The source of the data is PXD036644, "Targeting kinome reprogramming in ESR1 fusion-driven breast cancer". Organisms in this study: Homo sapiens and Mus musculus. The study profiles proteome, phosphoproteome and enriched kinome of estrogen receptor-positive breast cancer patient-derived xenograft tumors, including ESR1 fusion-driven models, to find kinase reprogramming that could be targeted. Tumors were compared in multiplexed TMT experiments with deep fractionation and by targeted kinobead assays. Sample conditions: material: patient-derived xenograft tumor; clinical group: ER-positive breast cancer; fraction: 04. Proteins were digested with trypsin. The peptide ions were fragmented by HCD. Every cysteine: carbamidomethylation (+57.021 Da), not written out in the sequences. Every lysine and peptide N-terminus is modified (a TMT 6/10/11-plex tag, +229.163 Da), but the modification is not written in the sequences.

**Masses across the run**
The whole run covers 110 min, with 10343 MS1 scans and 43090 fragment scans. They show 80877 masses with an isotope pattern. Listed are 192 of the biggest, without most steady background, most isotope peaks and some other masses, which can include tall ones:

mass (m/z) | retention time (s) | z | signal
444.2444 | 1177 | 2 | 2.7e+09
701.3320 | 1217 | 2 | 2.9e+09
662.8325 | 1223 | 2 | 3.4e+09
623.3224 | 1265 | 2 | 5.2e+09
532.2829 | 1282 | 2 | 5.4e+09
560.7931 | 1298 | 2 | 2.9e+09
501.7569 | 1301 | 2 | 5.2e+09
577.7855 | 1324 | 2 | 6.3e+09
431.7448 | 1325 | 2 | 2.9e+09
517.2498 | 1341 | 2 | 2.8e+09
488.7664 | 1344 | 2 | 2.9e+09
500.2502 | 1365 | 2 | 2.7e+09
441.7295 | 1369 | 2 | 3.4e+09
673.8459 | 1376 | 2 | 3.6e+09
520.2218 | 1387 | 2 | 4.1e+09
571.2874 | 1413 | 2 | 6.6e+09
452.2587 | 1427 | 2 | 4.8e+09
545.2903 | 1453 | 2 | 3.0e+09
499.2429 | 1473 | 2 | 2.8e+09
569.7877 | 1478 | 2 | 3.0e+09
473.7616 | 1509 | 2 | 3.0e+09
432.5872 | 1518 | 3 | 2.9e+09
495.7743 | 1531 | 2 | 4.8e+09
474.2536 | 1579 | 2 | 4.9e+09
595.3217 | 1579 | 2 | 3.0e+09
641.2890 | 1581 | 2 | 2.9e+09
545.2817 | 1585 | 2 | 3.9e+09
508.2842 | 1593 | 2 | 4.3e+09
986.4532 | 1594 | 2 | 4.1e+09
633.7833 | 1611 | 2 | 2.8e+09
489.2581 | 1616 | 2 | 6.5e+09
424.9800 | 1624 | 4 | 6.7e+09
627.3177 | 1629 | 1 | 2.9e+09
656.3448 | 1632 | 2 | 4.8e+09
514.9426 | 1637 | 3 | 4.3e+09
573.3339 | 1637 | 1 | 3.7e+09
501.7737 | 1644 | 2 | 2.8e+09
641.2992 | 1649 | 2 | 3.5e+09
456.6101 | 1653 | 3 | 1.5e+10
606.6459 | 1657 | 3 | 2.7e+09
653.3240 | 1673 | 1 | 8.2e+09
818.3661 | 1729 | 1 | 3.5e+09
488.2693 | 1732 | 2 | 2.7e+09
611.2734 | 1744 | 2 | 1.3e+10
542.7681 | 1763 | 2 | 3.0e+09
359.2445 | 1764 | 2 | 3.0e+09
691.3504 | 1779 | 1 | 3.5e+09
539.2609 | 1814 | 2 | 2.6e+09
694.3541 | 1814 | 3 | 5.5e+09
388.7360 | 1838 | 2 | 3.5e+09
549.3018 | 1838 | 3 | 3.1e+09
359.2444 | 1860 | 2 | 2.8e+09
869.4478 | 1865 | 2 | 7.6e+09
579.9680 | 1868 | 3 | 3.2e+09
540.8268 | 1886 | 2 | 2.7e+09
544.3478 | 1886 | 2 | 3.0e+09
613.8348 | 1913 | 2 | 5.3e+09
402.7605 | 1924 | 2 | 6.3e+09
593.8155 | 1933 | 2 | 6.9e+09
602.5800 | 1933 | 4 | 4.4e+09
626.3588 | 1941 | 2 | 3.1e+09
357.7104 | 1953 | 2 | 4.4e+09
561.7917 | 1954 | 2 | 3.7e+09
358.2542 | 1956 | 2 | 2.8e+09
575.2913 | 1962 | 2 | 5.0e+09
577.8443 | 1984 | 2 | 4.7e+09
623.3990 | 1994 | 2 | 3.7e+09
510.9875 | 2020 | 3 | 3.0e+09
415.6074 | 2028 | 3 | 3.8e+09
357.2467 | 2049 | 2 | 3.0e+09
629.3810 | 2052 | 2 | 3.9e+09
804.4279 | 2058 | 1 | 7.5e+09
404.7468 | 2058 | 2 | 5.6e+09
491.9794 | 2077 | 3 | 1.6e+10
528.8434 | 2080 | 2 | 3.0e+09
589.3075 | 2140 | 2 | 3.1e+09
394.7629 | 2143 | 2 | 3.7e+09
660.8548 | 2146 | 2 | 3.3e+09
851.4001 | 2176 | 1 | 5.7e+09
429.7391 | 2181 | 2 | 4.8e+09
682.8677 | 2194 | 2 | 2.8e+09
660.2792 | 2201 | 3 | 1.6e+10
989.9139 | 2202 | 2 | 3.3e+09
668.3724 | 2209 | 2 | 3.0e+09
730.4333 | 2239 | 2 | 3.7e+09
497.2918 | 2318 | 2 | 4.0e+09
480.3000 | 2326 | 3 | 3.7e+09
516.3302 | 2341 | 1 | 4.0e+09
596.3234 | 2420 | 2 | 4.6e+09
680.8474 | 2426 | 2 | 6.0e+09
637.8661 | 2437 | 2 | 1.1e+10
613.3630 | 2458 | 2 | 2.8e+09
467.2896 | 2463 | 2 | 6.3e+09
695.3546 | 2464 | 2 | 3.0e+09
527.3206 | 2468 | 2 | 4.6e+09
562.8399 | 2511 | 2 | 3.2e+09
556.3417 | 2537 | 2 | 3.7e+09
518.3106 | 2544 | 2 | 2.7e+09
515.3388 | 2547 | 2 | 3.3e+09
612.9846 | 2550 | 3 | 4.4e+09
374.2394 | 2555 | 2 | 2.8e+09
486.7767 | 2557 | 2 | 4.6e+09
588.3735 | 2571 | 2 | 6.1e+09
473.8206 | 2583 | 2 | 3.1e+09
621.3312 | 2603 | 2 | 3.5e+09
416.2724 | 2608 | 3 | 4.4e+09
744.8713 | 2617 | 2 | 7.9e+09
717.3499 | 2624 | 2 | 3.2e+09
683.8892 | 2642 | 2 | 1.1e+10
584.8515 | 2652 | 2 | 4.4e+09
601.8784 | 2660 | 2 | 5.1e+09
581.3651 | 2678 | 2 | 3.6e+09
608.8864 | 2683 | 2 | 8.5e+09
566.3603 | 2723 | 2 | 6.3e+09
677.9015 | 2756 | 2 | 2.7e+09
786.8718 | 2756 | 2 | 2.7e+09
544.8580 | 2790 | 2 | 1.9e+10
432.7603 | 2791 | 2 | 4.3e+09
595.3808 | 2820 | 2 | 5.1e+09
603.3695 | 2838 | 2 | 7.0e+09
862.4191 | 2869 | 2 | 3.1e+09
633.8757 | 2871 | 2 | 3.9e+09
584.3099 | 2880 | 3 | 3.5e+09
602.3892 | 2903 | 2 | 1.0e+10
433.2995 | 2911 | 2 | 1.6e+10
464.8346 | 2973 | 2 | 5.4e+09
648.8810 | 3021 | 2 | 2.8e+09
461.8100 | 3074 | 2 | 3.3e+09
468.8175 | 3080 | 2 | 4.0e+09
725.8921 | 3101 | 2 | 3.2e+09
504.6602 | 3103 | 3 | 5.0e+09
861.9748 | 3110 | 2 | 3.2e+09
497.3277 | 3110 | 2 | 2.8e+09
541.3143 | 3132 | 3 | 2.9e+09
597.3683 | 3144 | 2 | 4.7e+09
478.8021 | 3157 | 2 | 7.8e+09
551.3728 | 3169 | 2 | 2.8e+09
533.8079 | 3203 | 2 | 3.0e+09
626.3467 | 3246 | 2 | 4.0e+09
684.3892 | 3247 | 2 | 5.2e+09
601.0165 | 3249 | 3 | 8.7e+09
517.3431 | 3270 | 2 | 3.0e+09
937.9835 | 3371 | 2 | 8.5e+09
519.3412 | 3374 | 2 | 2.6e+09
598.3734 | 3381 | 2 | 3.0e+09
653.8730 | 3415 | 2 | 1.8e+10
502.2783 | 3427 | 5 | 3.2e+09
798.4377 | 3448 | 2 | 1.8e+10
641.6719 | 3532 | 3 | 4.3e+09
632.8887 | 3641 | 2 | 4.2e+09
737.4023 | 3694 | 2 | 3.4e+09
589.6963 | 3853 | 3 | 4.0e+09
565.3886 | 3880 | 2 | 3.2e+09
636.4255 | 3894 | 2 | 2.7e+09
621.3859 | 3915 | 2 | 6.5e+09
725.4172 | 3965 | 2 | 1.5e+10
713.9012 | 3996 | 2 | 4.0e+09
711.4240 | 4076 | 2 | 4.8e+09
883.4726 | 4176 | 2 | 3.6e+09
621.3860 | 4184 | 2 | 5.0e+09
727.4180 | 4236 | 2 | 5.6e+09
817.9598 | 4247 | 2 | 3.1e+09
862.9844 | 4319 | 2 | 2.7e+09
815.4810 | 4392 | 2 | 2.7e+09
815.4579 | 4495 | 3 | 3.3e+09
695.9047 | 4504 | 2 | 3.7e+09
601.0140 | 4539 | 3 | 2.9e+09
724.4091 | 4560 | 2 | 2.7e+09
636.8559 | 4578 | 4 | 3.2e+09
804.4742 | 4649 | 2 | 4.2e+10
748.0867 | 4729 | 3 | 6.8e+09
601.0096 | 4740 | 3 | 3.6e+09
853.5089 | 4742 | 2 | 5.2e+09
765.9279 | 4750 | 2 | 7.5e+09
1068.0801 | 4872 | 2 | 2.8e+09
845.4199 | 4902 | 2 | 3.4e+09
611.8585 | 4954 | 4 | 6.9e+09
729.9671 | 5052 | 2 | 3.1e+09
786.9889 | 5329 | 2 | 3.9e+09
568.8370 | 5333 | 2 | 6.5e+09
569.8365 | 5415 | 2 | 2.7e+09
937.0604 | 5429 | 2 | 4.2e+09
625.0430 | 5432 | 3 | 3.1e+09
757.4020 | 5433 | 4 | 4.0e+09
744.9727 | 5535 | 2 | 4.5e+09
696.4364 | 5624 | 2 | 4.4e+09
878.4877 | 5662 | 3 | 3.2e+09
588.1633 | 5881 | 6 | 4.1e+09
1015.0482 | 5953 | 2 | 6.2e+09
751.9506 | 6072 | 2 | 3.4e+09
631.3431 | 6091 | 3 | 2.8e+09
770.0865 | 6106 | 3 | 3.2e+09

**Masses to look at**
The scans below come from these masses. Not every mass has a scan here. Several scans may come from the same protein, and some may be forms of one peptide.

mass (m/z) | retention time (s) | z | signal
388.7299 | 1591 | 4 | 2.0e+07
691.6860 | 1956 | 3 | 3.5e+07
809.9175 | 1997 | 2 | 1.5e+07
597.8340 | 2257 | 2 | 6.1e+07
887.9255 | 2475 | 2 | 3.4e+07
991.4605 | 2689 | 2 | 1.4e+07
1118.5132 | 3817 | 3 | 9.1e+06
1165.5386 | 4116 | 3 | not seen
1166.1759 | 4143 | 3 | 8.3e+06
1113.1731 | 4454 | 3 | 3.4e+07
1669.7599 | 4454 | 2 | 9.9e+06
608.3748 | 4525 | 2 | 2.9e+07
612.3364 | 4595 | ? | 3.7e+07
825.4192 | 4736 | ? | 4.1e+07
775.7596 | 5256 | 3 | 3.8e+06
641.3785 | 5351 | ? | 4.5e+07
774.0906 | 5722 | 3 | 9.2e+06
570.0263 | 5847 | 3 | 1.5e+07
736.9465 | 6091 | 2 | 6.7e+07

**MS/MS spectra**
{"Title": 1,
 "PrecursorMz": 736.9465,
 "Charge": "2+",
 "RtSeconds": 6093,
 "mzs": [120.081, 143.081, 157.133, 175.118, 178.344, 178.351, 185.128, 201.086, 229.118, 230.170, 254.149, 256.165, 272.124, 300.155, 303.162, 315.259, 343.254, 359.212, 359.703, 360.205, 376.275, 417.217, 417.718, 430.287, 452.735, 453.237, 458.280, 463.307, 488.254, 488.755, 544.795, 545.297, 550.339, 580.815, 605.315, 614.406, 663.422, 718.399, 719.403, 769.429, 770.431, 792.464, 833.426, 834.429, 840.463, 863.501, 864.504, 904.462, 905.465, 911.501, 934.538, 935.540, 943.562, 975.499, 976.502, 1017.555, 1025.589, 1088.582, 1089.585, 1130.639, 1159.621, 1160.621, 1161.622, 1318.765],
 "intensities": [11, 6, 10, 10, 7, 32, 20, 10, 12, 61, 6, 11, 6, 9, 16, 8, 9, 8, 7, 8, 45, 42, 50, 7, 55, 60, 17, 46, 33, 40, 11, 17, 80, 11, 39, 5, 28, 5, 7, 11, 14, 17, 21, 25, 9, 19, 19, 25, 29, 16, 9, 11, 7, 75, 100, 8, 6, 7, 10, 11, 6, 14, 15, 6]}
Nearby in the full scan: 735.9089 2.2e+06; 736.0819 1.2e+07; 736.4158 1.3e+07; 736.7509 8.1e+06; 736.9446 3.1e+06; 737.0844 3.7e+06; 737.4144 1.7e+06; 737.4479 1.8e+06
Peptide call: IISAISELLER (90%)
Fragment ions: 175.12 y1, 1017.56 y9, 1130.64 y10, 343.25 b1, 614.41 b4, 943.56 b7, 315.26 a1, 230.17 intact tag
Probable second peptide in the scan: EVM(+15.99)LDAALALAAEISSK (3+, m/z 736.08): 376.28 y1, 458.28 b2, 463.31 y2, 550.34 y3, 605.32 b3, 663.42 y4, 718.40 b4, 792.46 y5, 833.43 b5, 863.50 y6, 904.46 b6, 934.54 y7, 975.50 b7, 1088.58 b8, 1159.62 b9

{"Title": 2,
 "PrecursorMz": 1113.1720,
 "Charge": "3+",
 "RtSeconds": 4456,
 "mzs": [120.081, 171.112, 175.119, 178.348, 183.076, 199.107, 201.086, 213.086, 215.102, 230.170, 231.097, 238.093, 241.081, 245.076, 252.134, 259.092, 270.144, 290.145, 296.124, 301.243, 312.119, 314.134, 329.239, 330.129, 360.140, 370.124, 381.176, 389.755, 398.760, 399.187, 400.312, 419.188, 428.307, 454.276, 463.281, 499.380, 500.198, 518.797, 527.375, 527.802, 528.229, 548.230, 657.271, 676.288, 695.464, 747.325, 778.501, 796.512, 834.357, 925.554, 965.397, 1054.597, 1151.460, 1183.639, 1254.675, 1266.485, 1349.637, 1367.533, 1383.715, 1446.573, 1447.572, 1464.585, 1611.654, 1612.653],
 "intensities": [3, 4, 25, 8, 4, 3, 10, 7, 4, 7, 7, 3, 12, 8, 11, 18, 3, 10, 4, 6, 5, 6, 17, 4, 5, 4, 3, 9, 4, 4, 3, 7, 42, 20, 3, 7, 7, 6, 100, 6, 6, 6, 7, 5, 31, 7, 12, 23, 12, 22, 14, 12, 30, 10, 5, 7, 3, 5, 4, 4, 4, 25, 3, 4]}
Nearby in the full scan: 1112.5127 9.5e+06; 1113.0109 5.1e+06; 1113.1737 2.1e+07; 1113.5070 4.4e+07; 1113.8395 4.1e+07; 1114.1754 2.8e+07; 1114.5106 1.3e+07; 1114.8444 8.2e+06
Peptide call: VVVPATEEEAEVDEFPTDGEMSAQEEDR (99%)
Fragment ions: 175.12 y1, 290.15 y2, 419.19 y3, 548.23 y4, 676.29 y5, 747.33 y6, 834.36 y7, 965.40 y8, 1151.46 y10, 1266.49 y11, 1367.53 y12, 1464.59 y13, 1611.65 y14, 329.24 b1, 428.31 b2, 527.38 b3, 695.46 b5, 796.51 b6, 925.55 b7, 1054.60 b8, 1183.64 b9, 1254.68 b10, 1383.72 b11, 1446.57 y13-H2O, 1447.57 y13-NH3, 778.50 b6-H2O, 301.24 a1, 400.31 a2, 499.38 a3, 171.11 int PT-CO, 183.08 int EA-H2O, 199.11 int PT, 201.09 int EA, 213.09 int TE-H2O, 215.10 int VD, 231.10 int TE, 241.08 int EE-H2O, 245.08 int DE, 252.13 int PAT-H2O, 259.09 int EE, 270.14 int PAT, 296.12 int PTD-H2O, 312.12 int EEA-H2O, 314.13 int PTD, 330.13 int EEA, 360.14 int TEE, 399.19 int PATE, 500.20 int PTDGE, 528.23 int PATEE, 657.27 int PATEEE, 120.08 Imm-F, 230.17 intact tag, 1612.65 y14 iso1

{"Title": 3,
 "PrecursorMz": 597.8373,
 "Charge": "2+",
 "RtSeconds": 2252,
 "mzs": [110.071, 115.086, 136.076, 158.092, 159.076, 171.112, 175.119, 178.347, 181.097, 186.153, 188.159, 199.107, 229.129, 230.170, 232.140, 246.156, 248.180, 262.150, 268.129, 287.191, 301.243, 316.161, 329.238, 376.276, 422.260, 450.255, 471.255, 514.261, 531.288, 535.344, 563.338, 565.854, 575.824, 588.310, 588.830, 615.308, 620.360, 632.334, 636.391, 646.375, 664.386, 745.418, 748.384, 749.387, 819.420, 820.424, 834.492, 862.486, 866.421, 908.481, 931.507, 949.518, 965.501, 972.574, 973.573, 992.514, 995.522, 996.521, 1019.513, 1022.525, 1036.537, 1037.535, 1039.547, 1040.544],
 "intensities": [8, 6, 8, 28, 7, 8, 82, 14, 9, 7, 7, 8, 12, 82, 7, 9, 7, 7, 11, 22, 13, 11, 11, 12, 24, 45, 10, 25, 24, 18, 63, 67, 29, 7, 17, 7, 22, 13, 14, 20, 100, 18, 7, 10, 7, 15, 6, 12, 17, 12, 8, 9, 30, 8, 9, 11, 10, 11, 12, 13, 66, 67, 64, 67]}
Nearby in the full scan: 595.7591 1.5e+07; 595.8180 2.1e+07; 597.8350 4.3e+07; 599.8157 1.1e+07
Peptide call: GYLTPTSAR (99%)
Fragment ions: 175.12 y1, 246.16 y2, 531.29 y5, 632.33 y6, 745.42 y7, 908.48 y8, 287.19 b1, 450.26 b2, 563.34 b3, 664.39 b4, 862.49 b6, 949.52 b7, 158.09 y1-NH3, 229.13 y2-NH3, 316.16 y3-NH3, 514.26 y5-NH3, 615.31 y6-NH3, 646.38 b4-H2O, 931.51 b7-H2O, 422.26 a2, 535.34 a3, 636.39 a4, 834.49 a6, 588.83 p-H2O^2+, 159.08 int SA, 171.11 int TP-CO, 181.10 int TP-H2O, 199.11 int TP, 136.08 Imm-Y, 230.17 intact tag

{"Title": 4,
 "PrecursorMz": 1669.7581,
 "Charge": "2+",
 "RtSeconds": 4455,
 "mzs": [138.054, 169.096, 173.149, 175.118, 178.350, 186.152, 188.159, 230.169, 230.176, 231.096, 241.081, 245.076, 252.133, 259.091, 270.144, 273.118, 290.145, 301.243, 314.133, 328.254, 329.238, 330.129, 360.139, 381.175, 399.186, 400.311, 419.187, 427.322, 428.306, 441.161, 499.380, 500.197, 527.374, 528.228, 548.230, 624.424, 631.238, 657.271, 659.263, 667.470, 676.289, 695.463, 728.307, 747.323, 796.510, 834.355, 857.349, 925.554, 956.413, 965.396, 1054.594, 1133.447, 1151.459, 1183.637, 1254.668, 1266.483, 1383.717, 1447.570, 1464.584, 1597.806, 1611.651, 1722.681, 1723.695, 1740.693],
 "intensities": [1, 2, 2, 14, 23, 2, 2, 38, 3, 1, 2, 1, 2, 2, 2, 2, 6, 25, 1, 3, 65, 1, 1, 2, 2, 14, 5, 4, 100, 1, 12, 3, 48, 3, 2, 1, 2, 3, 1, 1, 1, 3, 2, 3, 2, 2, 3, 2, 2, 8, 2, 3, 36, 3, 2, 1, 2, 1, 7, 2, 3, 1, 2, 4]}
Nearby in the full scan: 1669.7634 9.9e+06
Peptide call: VVVPATEEEAEVDEFPTDGEMSAQEEDR via the M+1 peak (99%)
Fragment ions: 175.12 y1, 290.15 y2, 419.19 y3, 548.23 y4, 676.29 y5, 747.32 y6, 834.36 y7, 965.40 y8, 1151.46 y10, 1266.48 y11, 1464.58 y13, 1611.65 y14, 1740.69 y15, 329.24 b1, 428.31 b2, 527.37 b3, 624.42 b4, 695.46 b5, 796.51 b6, 925.55 b7, 1054.59 b8, 1183.64 b9, 1254.67 b10, 1383.72 b11, 1597.81 b13, 273.12 y2-NH3, 659.26 y5-NH3, 1133.45 y10-H2O, 1447.57 y13-NH3, 1722.68 y15-H2O, 301.24 a1, 400.31 a2, 499.38 a3, 667.47 a5, 169.10 int PA, 231.10 int TE, 241.08 int EE-H2O, 245.08 int DE, 252.13 int PAT-H2O, 259.09 int EE, 270.14 int PAT, 314.13 int PTD, 330.13 int EEA, 360.14 int TEE, 399.19 int PATE, 500.20 int PTDGE, 528.23 int PATEE, 631.24 int PTDGEM, 657.27 int PATEEE, 230.17 intact tag, 1723.70 y15-H2O iso1

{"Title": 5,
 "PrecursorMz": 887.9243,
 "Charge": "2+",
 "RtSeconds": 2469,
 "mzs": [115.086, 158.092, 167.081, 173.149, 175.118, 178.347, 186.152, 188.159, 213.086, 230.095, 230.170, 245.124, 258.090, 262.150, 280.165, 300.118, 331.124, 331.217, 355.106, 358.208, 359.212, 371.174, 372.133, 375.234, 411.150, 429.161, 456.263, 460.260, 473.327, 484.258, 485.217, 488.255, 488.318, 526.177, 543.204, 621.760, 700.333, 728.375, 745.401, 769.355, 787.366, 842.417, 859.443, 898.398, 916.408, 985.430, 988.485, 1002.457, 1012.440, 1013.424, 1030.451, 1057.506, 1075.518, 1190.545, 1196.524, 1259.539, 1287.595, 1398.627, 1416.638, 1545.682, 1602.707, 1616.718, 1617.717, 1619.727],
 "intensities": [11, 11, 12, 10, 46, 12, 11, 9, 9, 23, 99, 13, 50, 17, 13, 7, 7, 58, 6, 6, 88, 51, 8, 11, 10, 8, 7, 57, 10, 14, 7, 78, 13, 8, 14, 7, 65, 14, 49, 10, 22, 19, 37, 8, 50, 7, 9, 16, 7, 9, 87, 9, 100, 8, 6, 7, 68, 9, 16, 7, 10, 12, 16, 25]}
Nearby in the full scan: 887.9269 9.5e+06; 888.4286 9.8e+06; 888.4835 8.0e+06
Peptide call: EEPDSENPCLISR (99%)
Fragment ions: 175.12 y1, 262.15 y2, 375.23 y3, 488.32 y4, 745.40 y6, 859.44 y7, 988.49 y8, 1075.52 y9, 1190.55 y10, 1287.60 y11, 1416.64 y12, 359.21 b1, 488.26 b2, 700.33 b4, 787.37 b5, 916.41 b6, 1030.45 b7, 158.09 y1-NH3, 245.12 y2-NH3, 358.21 y3-NH3, 728.38 y6-NH3, 842.42 y7-NH3, 1057.51 y9-H2O, 1398.63 y12-H2O, 769.36 b5-H2O, 898.40 b6-H2O, 1012.44 b7-H2O, 1013.42 b7-NH3, 331.22 a1, 460.26 a2, 1002.46 a7, 213.09 int PD, 230.10 int PC-CO, 258.09 int PC, 300.12 int PDS, 331.12 int SEN, 371.17 int PCL, 372.13 int NPC, 429.16 int EPDS, 484.26 int PCLI, 485.22 int NPCL, 543.20 int PDSEN, 230.17 intact tag

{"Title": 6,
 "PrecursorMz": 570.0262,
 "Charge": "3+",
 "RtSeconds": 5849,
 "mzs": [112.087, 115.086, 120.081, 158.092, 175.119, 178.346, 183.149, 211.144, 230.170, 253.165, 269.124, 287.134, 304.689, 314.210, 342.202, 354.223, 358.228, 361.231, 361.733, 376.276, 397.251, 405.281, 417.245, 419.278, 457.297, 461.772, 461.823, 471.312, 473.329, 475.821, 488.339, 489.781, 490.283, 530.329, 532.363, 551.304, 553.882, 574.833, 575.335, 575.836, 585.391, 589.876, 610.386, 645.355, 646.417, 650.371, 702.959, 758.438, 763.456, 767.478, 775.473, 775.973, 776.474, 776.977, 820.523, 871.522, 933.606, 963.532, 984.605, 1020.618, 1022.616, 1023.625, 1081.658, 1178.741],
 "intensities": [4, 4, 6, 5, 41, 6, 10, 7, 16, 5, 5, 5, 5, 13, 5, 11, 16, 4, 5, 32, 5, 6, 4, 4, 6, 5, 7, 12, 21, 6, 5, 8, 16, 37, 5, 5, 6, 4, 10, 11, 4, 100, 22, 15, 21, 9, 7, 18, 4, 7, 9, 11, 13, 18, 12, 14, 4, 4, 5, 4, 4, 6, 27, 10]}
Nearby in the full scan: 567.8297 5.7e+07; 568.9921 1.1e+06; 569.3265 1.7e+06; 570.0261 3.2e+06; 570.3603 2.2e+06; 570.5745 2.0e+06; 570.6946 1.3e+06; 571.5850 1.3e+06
Peptide call: QLRPLLLDLLER (60%) or QLRPILLDLLER (40%)
I/L variants: identical fragment masses.
Fragment ions (best match): 175.12 y1, 417.25 y3, 530.33 y4, 645.36 y5, 758.44 y6, 871.52 y7, 984.61 y8, 1081.66 y9, 358.23 b1, 471.31 b2, 314.21 b3^2+, 419.28 b5^2+, 475.82 b6^2+, 532.36 b7^2+, 1178.74 b8, 589.88 b8^2+, 646.42 b9^2+, 702.96 b10^2+, 767.48 b11^2+, 158.09 y1-NH3, 287.13 y2-NH3, 610.39 b3-NH3, 354.22 b4-NH3^2+, 820.52 b5-NH3, 933.61 b6-NH3, 183.15 int PL-CO, 211.14 int PL, 342.20 int LLD, 112.09 Imm-R-NH3, 230.17 intact tag

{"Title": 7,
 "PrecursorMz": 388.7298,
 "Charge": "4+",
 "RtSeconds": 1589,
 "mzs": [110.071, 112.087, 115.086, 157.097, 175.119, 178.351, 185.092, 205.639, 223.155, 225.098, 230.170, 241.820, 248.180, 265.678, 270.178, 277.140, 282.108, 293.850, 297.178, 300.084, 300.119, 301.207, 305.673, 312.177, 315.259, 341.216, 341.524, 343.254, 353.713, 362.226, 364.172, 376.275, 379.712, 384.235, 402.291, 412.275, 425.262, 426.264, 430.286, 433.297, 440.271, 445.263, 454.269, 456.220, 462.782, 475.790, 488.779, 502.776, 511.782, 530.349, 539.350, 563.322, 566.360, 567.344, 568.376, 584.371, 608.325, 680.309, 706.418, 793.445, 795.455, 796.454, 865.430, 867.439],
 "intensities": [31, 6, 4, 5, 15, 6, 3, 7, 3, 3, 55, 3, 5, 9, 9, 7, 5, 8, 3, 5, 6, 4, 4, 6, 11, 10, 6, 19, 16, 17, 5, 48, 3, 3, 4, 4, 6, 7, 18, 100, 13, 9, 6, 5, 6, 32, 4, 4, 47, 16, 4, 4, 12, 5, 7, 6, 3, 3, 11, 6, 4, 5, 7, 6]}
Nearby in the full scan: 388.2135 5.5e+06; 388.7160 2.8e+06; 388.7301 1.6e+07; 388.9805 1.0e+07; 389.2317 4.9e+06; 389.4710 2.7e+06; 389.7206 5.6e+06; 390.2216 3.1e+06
Peptide call: LSHRPSDPGK (98%)
Fragment ions: 376.28 y1, 433.30 y2, 530.35 y3, 265.68 y3^2+, 343.25 b1, 430.29 b2, 567.34 b3, 362.23 b4^2+, 241.82 b4^3+, 454.27 b6^2+, 511.78 b7^2+, 341.52 b7^3+, 412.28 b2-H2O, 706.42 b4-NH3, 353.71 b4-NH3^2+, 445.26 b6-H2O^2+, 502.78 b7-H2O^2+, 315.26 a1, 402.29 a2, 539.35 a3, 157.10 int PS-CO, 185.09 int PS, 225.10 int SH, 282.11 int PSD-H2O, 300.12 int PSD, 456.22 int RPSD, 110.07 Imm-H, 112.09 Imm-R-NH3, 230.17 intact tag

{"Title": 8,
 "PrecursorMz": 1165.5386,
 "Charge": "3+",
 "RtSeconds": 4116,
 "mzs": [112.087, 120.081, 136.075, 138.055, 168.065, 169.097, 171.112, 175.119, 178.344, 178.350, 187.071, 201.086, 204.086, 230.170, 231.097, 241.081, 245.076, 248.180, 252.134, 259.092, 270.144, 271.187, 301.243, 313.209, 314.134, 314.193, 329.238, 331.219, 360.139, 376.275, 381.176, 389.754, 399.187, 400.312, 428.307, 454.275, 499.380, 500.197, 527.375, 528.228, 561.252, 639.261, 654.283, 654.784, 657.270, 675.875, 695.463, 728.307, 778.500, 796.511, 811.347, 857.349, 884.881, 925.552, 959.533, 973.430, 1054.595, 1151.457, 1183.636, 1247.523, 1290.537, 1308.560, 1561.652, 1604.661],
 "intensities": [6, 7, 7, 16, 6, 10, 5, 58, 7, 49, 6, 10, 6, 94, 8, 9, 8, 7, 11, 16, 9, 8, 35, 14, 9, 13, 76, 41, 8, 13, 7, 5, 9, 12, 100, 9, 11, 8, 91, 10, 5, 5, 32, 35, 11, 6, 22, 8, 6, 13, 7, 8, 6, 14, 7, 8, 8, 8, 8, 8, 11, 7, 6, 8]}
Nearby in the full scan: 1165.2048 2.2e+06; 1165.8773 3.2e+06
Peptide call: VVVPATEEEAEVDEFPTDGEMSAQEEDRR via the M+1 peak (90%)
Fragment ions: 175.12 y1, 331.22 y2, 561.25 y9^2+, 654.28 y11^2+, 329.24 b1, 428.31 b2, 527.38 b3, 695.46 b5, 796.51 b6, 925.55 b7, 1054.60 b8, 1183.64 b9, 313.21 y2-H2O, 314.19 y2-NH3, 973.43 y8-NH3, 1290.54 y11-NH3, 778.50 b6-H2O, 301.24 a1, 400.31 a2, 499.38 a3, 169.10 int PA, 187.07 int GE, 201.09 int EA, 231.10 int TE, 241.08 int EE-H2O, 245.08 int DE, 252.13 int PAT-H2O, 259.09 int EE, 270.14 int PAT, 314.13 int PTD, 360.14 int TEE, 399.19 int PATE, 500.20 int PTDGE, 528.23 int PATEE, 657.27 int PATEEE, 112.09 Imm-R-NH3, 120.08 Imm-F, 230.17 intact tag, 654.78 y11^2+ iso1

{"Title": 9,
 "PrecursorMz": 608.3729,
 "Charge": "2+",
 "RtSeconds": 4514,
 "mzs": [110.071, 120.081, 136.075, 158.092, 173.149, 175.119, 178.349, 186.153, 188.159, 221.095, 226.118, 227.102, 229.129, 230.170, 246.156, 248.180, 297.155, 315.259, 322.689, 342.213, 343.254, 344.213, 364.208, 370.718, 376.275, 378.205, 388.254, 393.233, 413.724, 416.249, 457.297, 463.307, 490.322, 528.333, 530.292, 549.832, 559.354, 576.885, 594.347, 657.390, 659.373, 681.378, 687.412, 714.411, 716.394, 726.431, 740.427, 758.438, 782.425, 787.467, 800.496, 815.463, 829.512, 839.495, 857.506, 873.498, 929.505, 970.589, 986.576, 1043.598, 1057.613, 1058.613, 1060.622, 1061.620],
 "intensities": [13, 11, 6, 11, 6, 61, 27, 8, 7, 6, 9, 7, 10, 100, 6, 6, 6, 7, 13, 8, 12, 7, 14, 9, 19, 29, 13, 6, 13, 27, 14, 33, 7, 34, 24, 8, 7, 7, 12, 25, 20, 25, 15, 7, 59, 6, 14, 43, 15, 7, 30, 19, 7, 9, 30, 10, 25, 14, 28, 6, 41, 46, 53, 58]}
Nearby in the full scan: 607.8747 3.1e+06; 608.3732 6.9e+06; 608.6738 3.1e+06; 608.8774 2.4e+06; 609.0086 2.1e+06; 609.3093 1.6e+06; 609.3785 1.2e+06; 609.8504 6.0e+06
Peptide call: WIQTVLAR (99%)
Fragment ions: 175.12 y1, 246.16 y2, 559.35 y5, 687.41 y6, 344.21 y6^2+, 800.50 y7, 416.25 b1, 657.39 b3, 758.44 b4, 857.51 b5, 970.59 b6, 158.09 y1-NH3, 229.13 y2-NH3, 342.21 y3-NH3, 740.43 b4-H2O, 839.50 b5-H2O, 388.25 a1, 829.51 a5, 230.17 intact tag

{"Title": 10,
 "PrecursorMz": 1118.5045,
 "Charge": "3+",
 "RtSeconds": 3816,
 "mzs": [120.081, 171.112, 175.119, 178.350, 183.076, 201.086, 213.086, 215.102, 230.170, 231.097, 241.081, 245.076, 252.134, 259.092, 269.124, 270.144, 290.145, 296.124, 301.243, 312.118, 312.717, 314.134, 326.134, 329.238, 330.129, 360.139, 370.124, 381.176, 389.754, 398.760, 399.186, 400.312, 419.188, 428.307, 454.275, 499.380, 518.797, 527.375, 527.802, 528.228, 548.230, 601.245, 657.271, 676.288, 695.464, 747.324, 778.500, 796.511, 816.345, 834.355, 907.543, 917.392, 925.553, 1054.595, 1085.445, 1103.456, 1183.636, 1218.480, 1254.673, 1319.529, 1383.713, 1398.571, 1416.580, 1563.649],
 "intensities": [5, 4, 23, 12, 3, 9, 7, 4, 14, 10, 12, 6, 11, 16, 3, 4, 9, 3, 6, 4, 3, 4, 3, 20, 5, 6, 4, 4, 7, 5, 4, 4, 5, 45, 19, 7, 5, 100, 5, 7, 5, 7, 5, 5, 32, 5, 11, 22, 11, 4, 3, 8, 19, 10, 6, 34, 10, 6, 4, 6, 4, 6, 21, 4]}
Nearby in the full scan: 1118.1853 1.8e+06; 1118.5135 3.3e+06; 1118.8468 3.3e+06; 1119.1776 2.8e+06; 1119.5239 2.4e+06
Against scan 2, this peptide measures about 16.00 Da heavier. The peaks in common include that scan's b11, y1, y2, y3, y4, y5, y6 and y7.
Peptide call: VVVPATEEEAEVDEFPTDGEM(+15.99)SAQEEDR (99%)
Fragment ions: 175.12 y1, 290.15 y2, 419.19 y3, 548.23 y4, 676.29 y5, 747.32 y6, 834.36 y7, 329.24 b1, 428.31 b2, 527.38 b3, 695.46 b5, 796.51 b6, 925.55 b7, 1054.60 b8, 1183.64 b9, 1254.67 b10, 1383.71 b11, 816.35 y7-H2O, 917.39 y8-CH4SO, 1103.46 y10-CH4SO, 1218.48 y11-CH4SO, 1319.53 y12-CH4SO, 1416.58 y13-CH4SO, 1563.65 y14-CH4SO, 778.50 b6-H2O, 907.54 b7-H2O, 301.24 a1, 400.31 a2, 499.38 a3, 183.08 int EA-H2O, 201.09 int EA, 213.09 int TE-H2O, 215.10 int VD, 231.10 int TE, 241.08 int EE-H2O, 245.08 int DE, 252.13 int PAT-H2O, 259.09 int EE, 270.14 int PAT, 296.12 int PTD-H2O, 312.12 int EEA-H2O, 314.13 int PTD, 330.13 int EEA, 360.14 int TEE, 399.19 int PATE, 528.23 int PATEE, 657.27 int PATEEE, 120.08 Imm-F, 230.17 intact tag

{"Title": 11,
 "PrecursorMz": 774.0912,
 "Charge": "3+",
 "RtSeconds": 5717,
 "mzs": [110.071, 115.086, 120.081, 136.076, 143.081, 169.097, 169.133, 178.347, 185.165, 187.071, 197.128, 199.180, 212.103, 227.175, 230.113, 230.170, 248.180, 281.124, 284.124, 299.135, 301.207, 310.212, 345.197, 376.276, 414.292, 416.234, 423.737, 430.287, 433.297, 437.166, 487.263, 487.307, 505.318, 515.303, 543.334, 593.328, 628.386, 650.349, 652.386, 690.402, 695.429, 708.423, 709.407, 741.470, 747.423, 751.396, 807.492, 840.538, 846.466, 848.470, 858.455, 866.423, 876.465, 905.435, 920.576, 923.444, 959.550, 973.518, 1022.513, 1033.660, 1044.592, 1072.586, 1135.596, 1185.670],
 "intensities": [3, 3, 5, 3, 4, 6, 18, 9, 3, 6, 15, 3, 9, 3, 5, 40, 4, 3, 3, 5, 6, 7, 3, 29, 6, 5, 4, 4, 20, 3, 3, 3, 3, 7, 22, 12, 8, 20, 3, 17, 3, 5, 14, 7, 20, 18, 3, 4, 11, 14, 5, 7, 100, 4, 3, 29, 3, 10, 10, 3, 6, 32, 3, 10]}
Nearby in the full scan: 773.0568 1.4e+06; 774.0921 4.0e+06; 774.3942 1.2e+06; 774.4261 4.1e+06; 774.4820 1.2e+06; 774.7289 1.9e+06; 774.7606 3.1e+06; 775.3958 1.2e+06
Peptide call: ALEFGEPVLLVGDTGCGK (99%)
Fragment ions: 376.28 y1, 433.30 y2, 593.33 y3, 650.35 y4, 751.40 y5, 866.42 y6, 923.44 y7, 1022.51 y8, 1135.60 y9, 301.21 b1, 414.29 b2, 543.33 b3, 690.40 b4, 747.42 b5, 876.47 b6, 973.52 b7, 1072.59 b8, 1185.67 b9, 905.44 y7-H2O, 858.46 b6-H2O, 848.47 a6, 1044.59 a8, 169.13 int PV-CO, 187.07 int GE, 197.13 int PV, 199.18 int LL-CO, 227.18 int LL, 284.12 int GEP, 310.21 int PVL, 120.08 Imm-F, 230.17 intact tag

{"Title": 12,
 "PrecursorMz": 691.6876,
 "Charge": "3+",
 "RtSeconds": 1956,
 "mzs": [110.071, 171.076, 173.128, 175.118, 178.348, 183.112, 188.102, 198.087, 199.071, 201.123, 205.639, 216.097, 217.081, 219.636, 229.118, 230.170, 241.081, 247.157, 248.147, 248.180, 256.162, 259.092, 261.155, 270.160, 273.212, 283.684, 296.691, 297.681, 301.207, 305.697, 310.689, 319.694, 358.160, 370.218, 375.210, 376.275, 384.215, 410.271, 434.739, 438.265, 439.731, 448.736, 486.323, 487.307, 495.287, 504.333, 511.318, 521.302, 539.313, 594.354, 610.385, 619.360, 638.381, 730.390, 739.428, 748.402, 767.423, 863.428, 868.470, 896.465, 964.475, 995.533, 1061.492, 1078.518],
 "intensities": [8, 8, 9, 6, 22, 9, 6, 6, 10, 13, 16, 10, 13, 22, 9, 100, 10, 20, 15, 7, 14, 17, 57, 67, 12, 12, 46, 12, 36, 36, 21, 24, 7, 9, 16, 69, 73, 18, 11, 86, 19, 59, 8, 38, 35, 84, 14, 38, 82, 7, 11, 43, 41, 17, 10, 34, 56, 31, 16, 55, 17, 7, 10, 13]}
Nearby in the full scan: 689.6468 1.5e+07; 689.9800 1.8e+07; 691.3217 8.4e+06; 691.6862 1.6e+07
Peptide call: AHTVEEVNTDEDQK (99%)
Fragment ions: 376.28 y1, 504.33 y2, 619.36 y3, 748.40 y4, 863.43 y5, 964.48 y6, 1078.52 y7, 301.21 b1, 438.27 b2, 219.64 b2^2+, 539.31 b3, 270.16 b3^2+, 638.38 b4, 319.69 b4^2+, 767.42 b5, 384.22 b5^2+, 896.47 b6, 448.74 b6^2+, 995.53 b7, 486.32 y2-H2O, 487.31 y2-NH3, 730.39 y4-H2O, 1061.49 y7-NH3, 521.30 b3-H2O, 261.16 b3-H2O^2+, 310.69 b4-H2O^2+, 375.21 b5-H2O^2+, 439.73 b6-H2O^2+, 273.21 a1, 410.27 a2, 511.32 a3, 610.39 a4, 739.43 a5, 868.47 a6, 173.13 int TV-CO, 183.11 int TV-H2O, 188.10 int NT-CO, 198.09 int NT-H2O, 199.07 int TD-H2O, 201.12 int TV, 216.10 int NT, 217.08 int TD, 229.12 int VE, 241.08 int EE-H2O, 259.09 int EE, 358.16 int VEE, 110.07 Imm-H, 230.17 intact tag

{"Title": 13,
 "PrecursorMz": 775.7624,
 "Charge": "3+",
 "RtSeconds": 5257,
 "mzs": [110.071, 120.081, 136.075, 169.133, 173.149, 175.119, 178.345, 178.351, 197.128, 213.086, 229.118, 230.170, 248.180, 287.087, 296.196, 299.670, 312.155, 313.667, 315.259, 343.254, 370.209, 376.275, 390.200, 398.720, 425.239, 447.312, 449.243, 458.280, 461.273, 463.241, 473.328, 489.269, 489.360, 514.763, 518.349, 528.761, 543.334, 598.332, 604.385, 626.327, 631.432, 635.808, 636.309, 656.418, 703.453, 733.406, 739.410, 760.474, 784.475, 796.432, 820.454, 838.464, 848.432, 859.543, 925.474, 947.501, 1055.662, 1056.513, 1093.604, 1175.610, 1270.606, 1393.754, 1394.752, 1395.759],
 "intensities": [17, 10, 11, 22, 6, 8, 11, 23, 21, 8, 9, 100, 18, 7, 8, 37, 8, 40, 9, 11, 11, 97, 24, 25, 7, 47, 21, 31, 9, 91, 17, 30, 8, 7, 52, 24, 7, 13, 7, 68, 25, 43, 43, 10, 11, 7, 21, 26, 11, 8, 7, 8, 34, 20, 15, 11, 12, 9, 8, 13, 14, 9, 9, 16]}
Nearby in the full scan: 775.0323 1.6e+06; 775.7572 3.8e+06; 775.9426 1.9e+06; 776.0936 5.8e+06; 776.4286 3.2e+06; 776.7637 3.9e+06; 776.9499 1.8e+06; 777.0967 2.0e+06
Peptide call: CVHIGEMVDPVVELAAK (99%)
Fragment ions: 376.28 y1, 447.31 y2, 518.35 y3, 631.43 y4, 760.47 y5, 859.54 y6, 1055.66 y8, 390.20 b1, 489.27 b2, 626.33 b3, 313.67 b3^2+, 739.41 b4, 370.21 b4^2+, 796.43 b5, 398.72 b5^2+, 925.47 b6, 463.24 b6^2+, 1056.51 b7, 528.76 b7^2+, 1270.61 b9, 635.81 b9^2+, 461.27 a2, 598.33 a3, 169.13 int PV-CO, 197.13 int PV, 213.09 int DP, 229.12 int VE, 296.20 int PVV, 312.16 int VDP, 425.24 int PVVE, 110.07 Imm-H, 230.17 intact tag, 636.31 b9^2+ iso1

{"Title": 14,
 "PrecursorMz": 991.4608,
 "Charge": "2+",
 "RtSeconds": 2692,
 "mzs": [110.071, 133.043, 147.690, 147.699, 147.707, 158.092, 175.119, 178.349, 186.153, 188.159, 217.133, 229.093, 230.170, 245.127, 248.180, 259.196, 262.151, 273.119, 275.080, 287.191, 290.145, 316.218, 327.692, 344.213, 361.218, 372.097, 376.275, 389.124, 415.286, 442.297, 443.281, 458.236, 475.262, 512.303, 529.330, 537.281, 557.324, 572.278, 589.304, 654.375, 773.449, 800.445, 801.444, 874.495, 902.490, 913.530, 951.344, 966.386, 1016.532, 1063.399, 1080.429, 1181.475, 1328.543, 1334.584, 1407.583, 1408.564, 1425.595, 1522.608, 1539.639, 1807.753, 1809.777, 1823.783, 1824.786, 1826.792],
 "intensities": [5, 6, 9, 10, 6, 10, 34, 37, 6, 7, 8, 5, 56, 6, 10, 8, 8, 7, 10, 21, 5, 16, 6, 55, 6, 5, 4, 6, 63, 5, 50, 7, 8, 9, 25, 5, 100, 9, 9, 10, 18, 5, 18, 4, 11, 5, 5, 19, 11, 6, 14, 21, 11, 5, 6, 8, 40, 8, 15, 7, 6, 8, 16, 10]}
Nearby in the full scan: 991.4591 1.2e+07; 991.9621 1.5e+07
Peptide call: GGVNPFTNGCCNNVSR (99%)
Fragment ions: 175.12 y1, 262.15 y2, 361.22 y3, 475.26 y4, 589.30 y5, 966.39 y8, 1080.43 y9, 1181.48 y10, 1328.54 y11, 1425.60 y12, 1539.64 y13, 287.19 b1, 344.21 b2, 443.28 b3, 557.32 b4, 654.38 b5, 801.44 b6, 902.49 b7, 1016.53 b8, 158.09 y1-NH3, 245.13 y2-NH3, 458.24 y4-NH3, 572.28 y5-NH3, 1063.40 y9-NH3, 1407.58 y12-H2O, 1408.56 y12-NH3, 1522.61 y13-NH3, 259.20 a1, 316.22 a2, 415.29 a3, 529.33 a4, 773.45 a6, 874.50 a7, 229.09 int NN, 273.12 int TNG, 275.08 int CN, 389.12 int CNN, 133.04 Imm-C(cam), 230.17 intact tag

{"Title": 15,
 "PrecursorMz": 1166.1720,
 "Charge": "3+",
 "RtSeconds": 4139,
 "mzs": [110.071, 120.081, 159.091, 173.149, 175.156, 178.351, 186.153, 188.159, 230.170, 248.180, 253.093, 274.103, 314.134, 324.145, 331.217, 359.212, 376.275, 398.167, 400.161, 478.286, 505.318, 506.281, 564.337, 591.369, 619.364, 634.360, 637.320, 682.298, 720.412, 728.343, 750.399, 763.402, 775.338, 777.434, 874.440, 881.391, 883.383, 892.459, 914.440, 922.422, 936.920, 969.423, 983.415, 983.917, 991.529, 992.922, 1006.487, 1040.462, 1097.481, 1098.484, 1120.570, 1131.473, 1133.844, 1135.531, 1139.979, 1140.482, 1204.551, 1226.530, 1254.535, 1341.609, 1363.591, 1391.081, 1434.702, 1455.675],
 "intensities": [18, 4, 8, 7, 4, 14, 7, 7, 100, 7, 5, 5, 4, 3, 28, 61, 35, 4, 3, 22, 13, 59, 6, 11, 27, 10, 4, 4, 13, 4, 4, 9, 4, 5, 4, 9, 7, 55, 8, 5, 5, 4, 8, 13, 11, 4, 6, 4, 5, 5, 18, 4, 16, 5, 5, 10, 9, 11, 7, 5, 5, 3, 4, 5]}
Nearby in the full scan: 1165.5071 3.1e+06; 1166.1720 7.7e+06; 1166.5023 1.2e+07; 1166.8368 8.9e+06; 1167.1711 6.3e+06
Peptide call: EFMEDSAGEGATEFHDYEGGGIGEGEGMK via the M+2 peak (75%)
Fragment ions: 376.28 y1, 564.34 y3, 750.40 y5, 359.21 b1, 506.28 b2, 637.32 b3, 881.39 b5, 1098.48 y19-NH3^2+, 331.22 a1, 478.29 a2, 274.10 int DSA, 400.16 int FHD, 110.07 Imm-H, 120.08 Imm-F, 230.17 intact tag

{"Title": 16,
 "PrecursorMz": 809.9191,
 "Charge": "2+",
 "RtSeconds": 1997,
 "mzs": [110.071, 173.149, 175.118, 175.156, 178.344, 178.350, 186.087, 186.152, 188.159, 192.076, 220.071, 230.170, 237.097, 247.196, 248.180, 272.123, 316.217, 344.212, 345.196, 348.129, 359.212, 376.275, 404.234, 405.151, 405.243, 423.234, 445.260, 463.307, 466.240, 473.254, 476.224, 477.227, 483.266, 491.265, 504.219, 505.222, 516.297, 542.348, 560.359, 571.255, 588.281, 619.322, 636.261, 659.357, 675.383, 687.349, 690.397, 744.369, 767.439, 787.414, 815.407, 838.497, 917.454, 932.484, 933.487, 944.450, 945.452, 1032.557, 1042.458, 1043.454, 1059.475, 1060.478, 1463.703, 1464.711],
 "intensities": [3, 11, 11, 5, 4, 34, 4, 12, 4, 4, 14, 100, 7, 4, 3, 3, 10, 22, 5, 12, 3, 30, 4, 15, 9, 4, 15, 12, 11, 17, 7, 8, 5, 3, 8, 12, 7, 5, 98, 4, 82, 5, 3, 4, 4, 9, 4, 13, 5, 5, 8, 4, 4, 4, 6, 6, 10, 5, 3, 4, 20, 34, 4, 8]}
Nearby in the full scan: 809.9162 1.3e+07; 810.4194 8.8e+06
Peptide call: NEDVGAEDPSK (99%)
Fragment ions: 376.28 y1, 463.31 y2, 560.36 y3, 675.38 y4, 932.48 y7, 344.21 b1, 473.25 b2, 588.28 b3, 687.35 b4, 744.37 b5, 815.41 b6, 944.45 b7, 1059.48 b8, 542.35 y3-H2O, 571.26 b3-NH3, 1042.46 b8-NH3, 316.22 a1, 445.26 a2, 659.36 a4, 787.41 a6, 272.12 int DVG, 230.17 intact tag, 1043.45 b8-NH3 iso1

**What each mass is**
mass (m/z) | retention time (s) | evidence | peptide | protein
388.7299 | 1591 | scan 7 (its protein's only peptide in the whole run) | LSHRPSDPGK | CDYL2 (rests on one peptide)
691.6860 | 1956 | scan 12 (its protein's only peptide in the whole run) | AHTVEEVNTDEDQK | TIPIN (rests on one peptide)
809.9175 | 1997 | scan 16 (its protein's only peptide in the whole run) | NEDVGAEDPSK | PITX2 (rests on one peptide)
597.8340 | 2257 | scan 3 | GYLTPTSAR | POLR1A
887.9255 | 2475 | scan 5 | EEPDSENPCLISR | UBR1
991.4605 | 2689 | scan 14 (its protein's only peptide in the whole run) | GGVNPFTNGCCNNVSR | ZDHHC5 (rests on one peptide)
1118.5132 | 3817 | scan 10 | VVVPATEEEAEVDEFPTDGEM(+15.99)SAQEEDR | PES1
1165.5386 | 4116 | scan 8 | VVVPATEEEAEVDEFPTDGEMSAQEEDRR via the M+1 peak | PES1
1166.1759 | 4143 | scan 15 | EFMEDSAGEGATEFHDYEGGGIGEGEGMK via the M+2 peak (uncertain) | MDN1, if the peptide is right
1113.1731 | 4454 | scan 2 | VVVPATEEEAEVDEFPTDGEMSAQEEDR | PES1
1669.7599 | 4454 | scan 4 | VVVPATEEEAEVDEFPTDGEMSAQEEDR via the M+1 peak | PES1
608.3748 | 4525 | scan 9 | WIQTVLAR | UBR1
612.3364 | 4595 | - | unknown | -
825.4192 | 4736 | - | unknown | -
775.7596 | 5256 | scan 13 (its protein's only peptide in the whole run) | CVHIGEMVDPVVELAAK | TOB2 (rests on one peptide)
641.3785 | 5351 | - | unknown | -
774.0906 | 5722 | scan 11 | ALEFGEPVLLVGDTGCGK | MDN1
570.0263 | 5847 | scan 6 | QLRPLLLDLLER (I or L uncertain) | MDN1
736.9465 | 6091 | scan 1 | IISAISELLER | MDN1

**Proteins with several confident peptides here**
- Scans 1, 6 and 11: 3 peptides of Midasin (MDN1, Q9NU22, Homo sapiens). These scans cover residues 64-75, 1379-1396 and 4574-4584 of its 5596 residues. Scan 15 may belong here too.
- Scans 2, 4, 8 and 10: 2 peptides of Pescadillo homolog (PES1, O00541, Homo sapiens). These scans cover residues 286-314 of its 588 residues.
- Scans 5 and 9: 2 peptides of E3 ubiquitin-protein ligase UBR1 (UBR1, Q8IWV7, Homo sapiens). These scans cover residues 342-354 and 1235-1242 of its 1749 residues.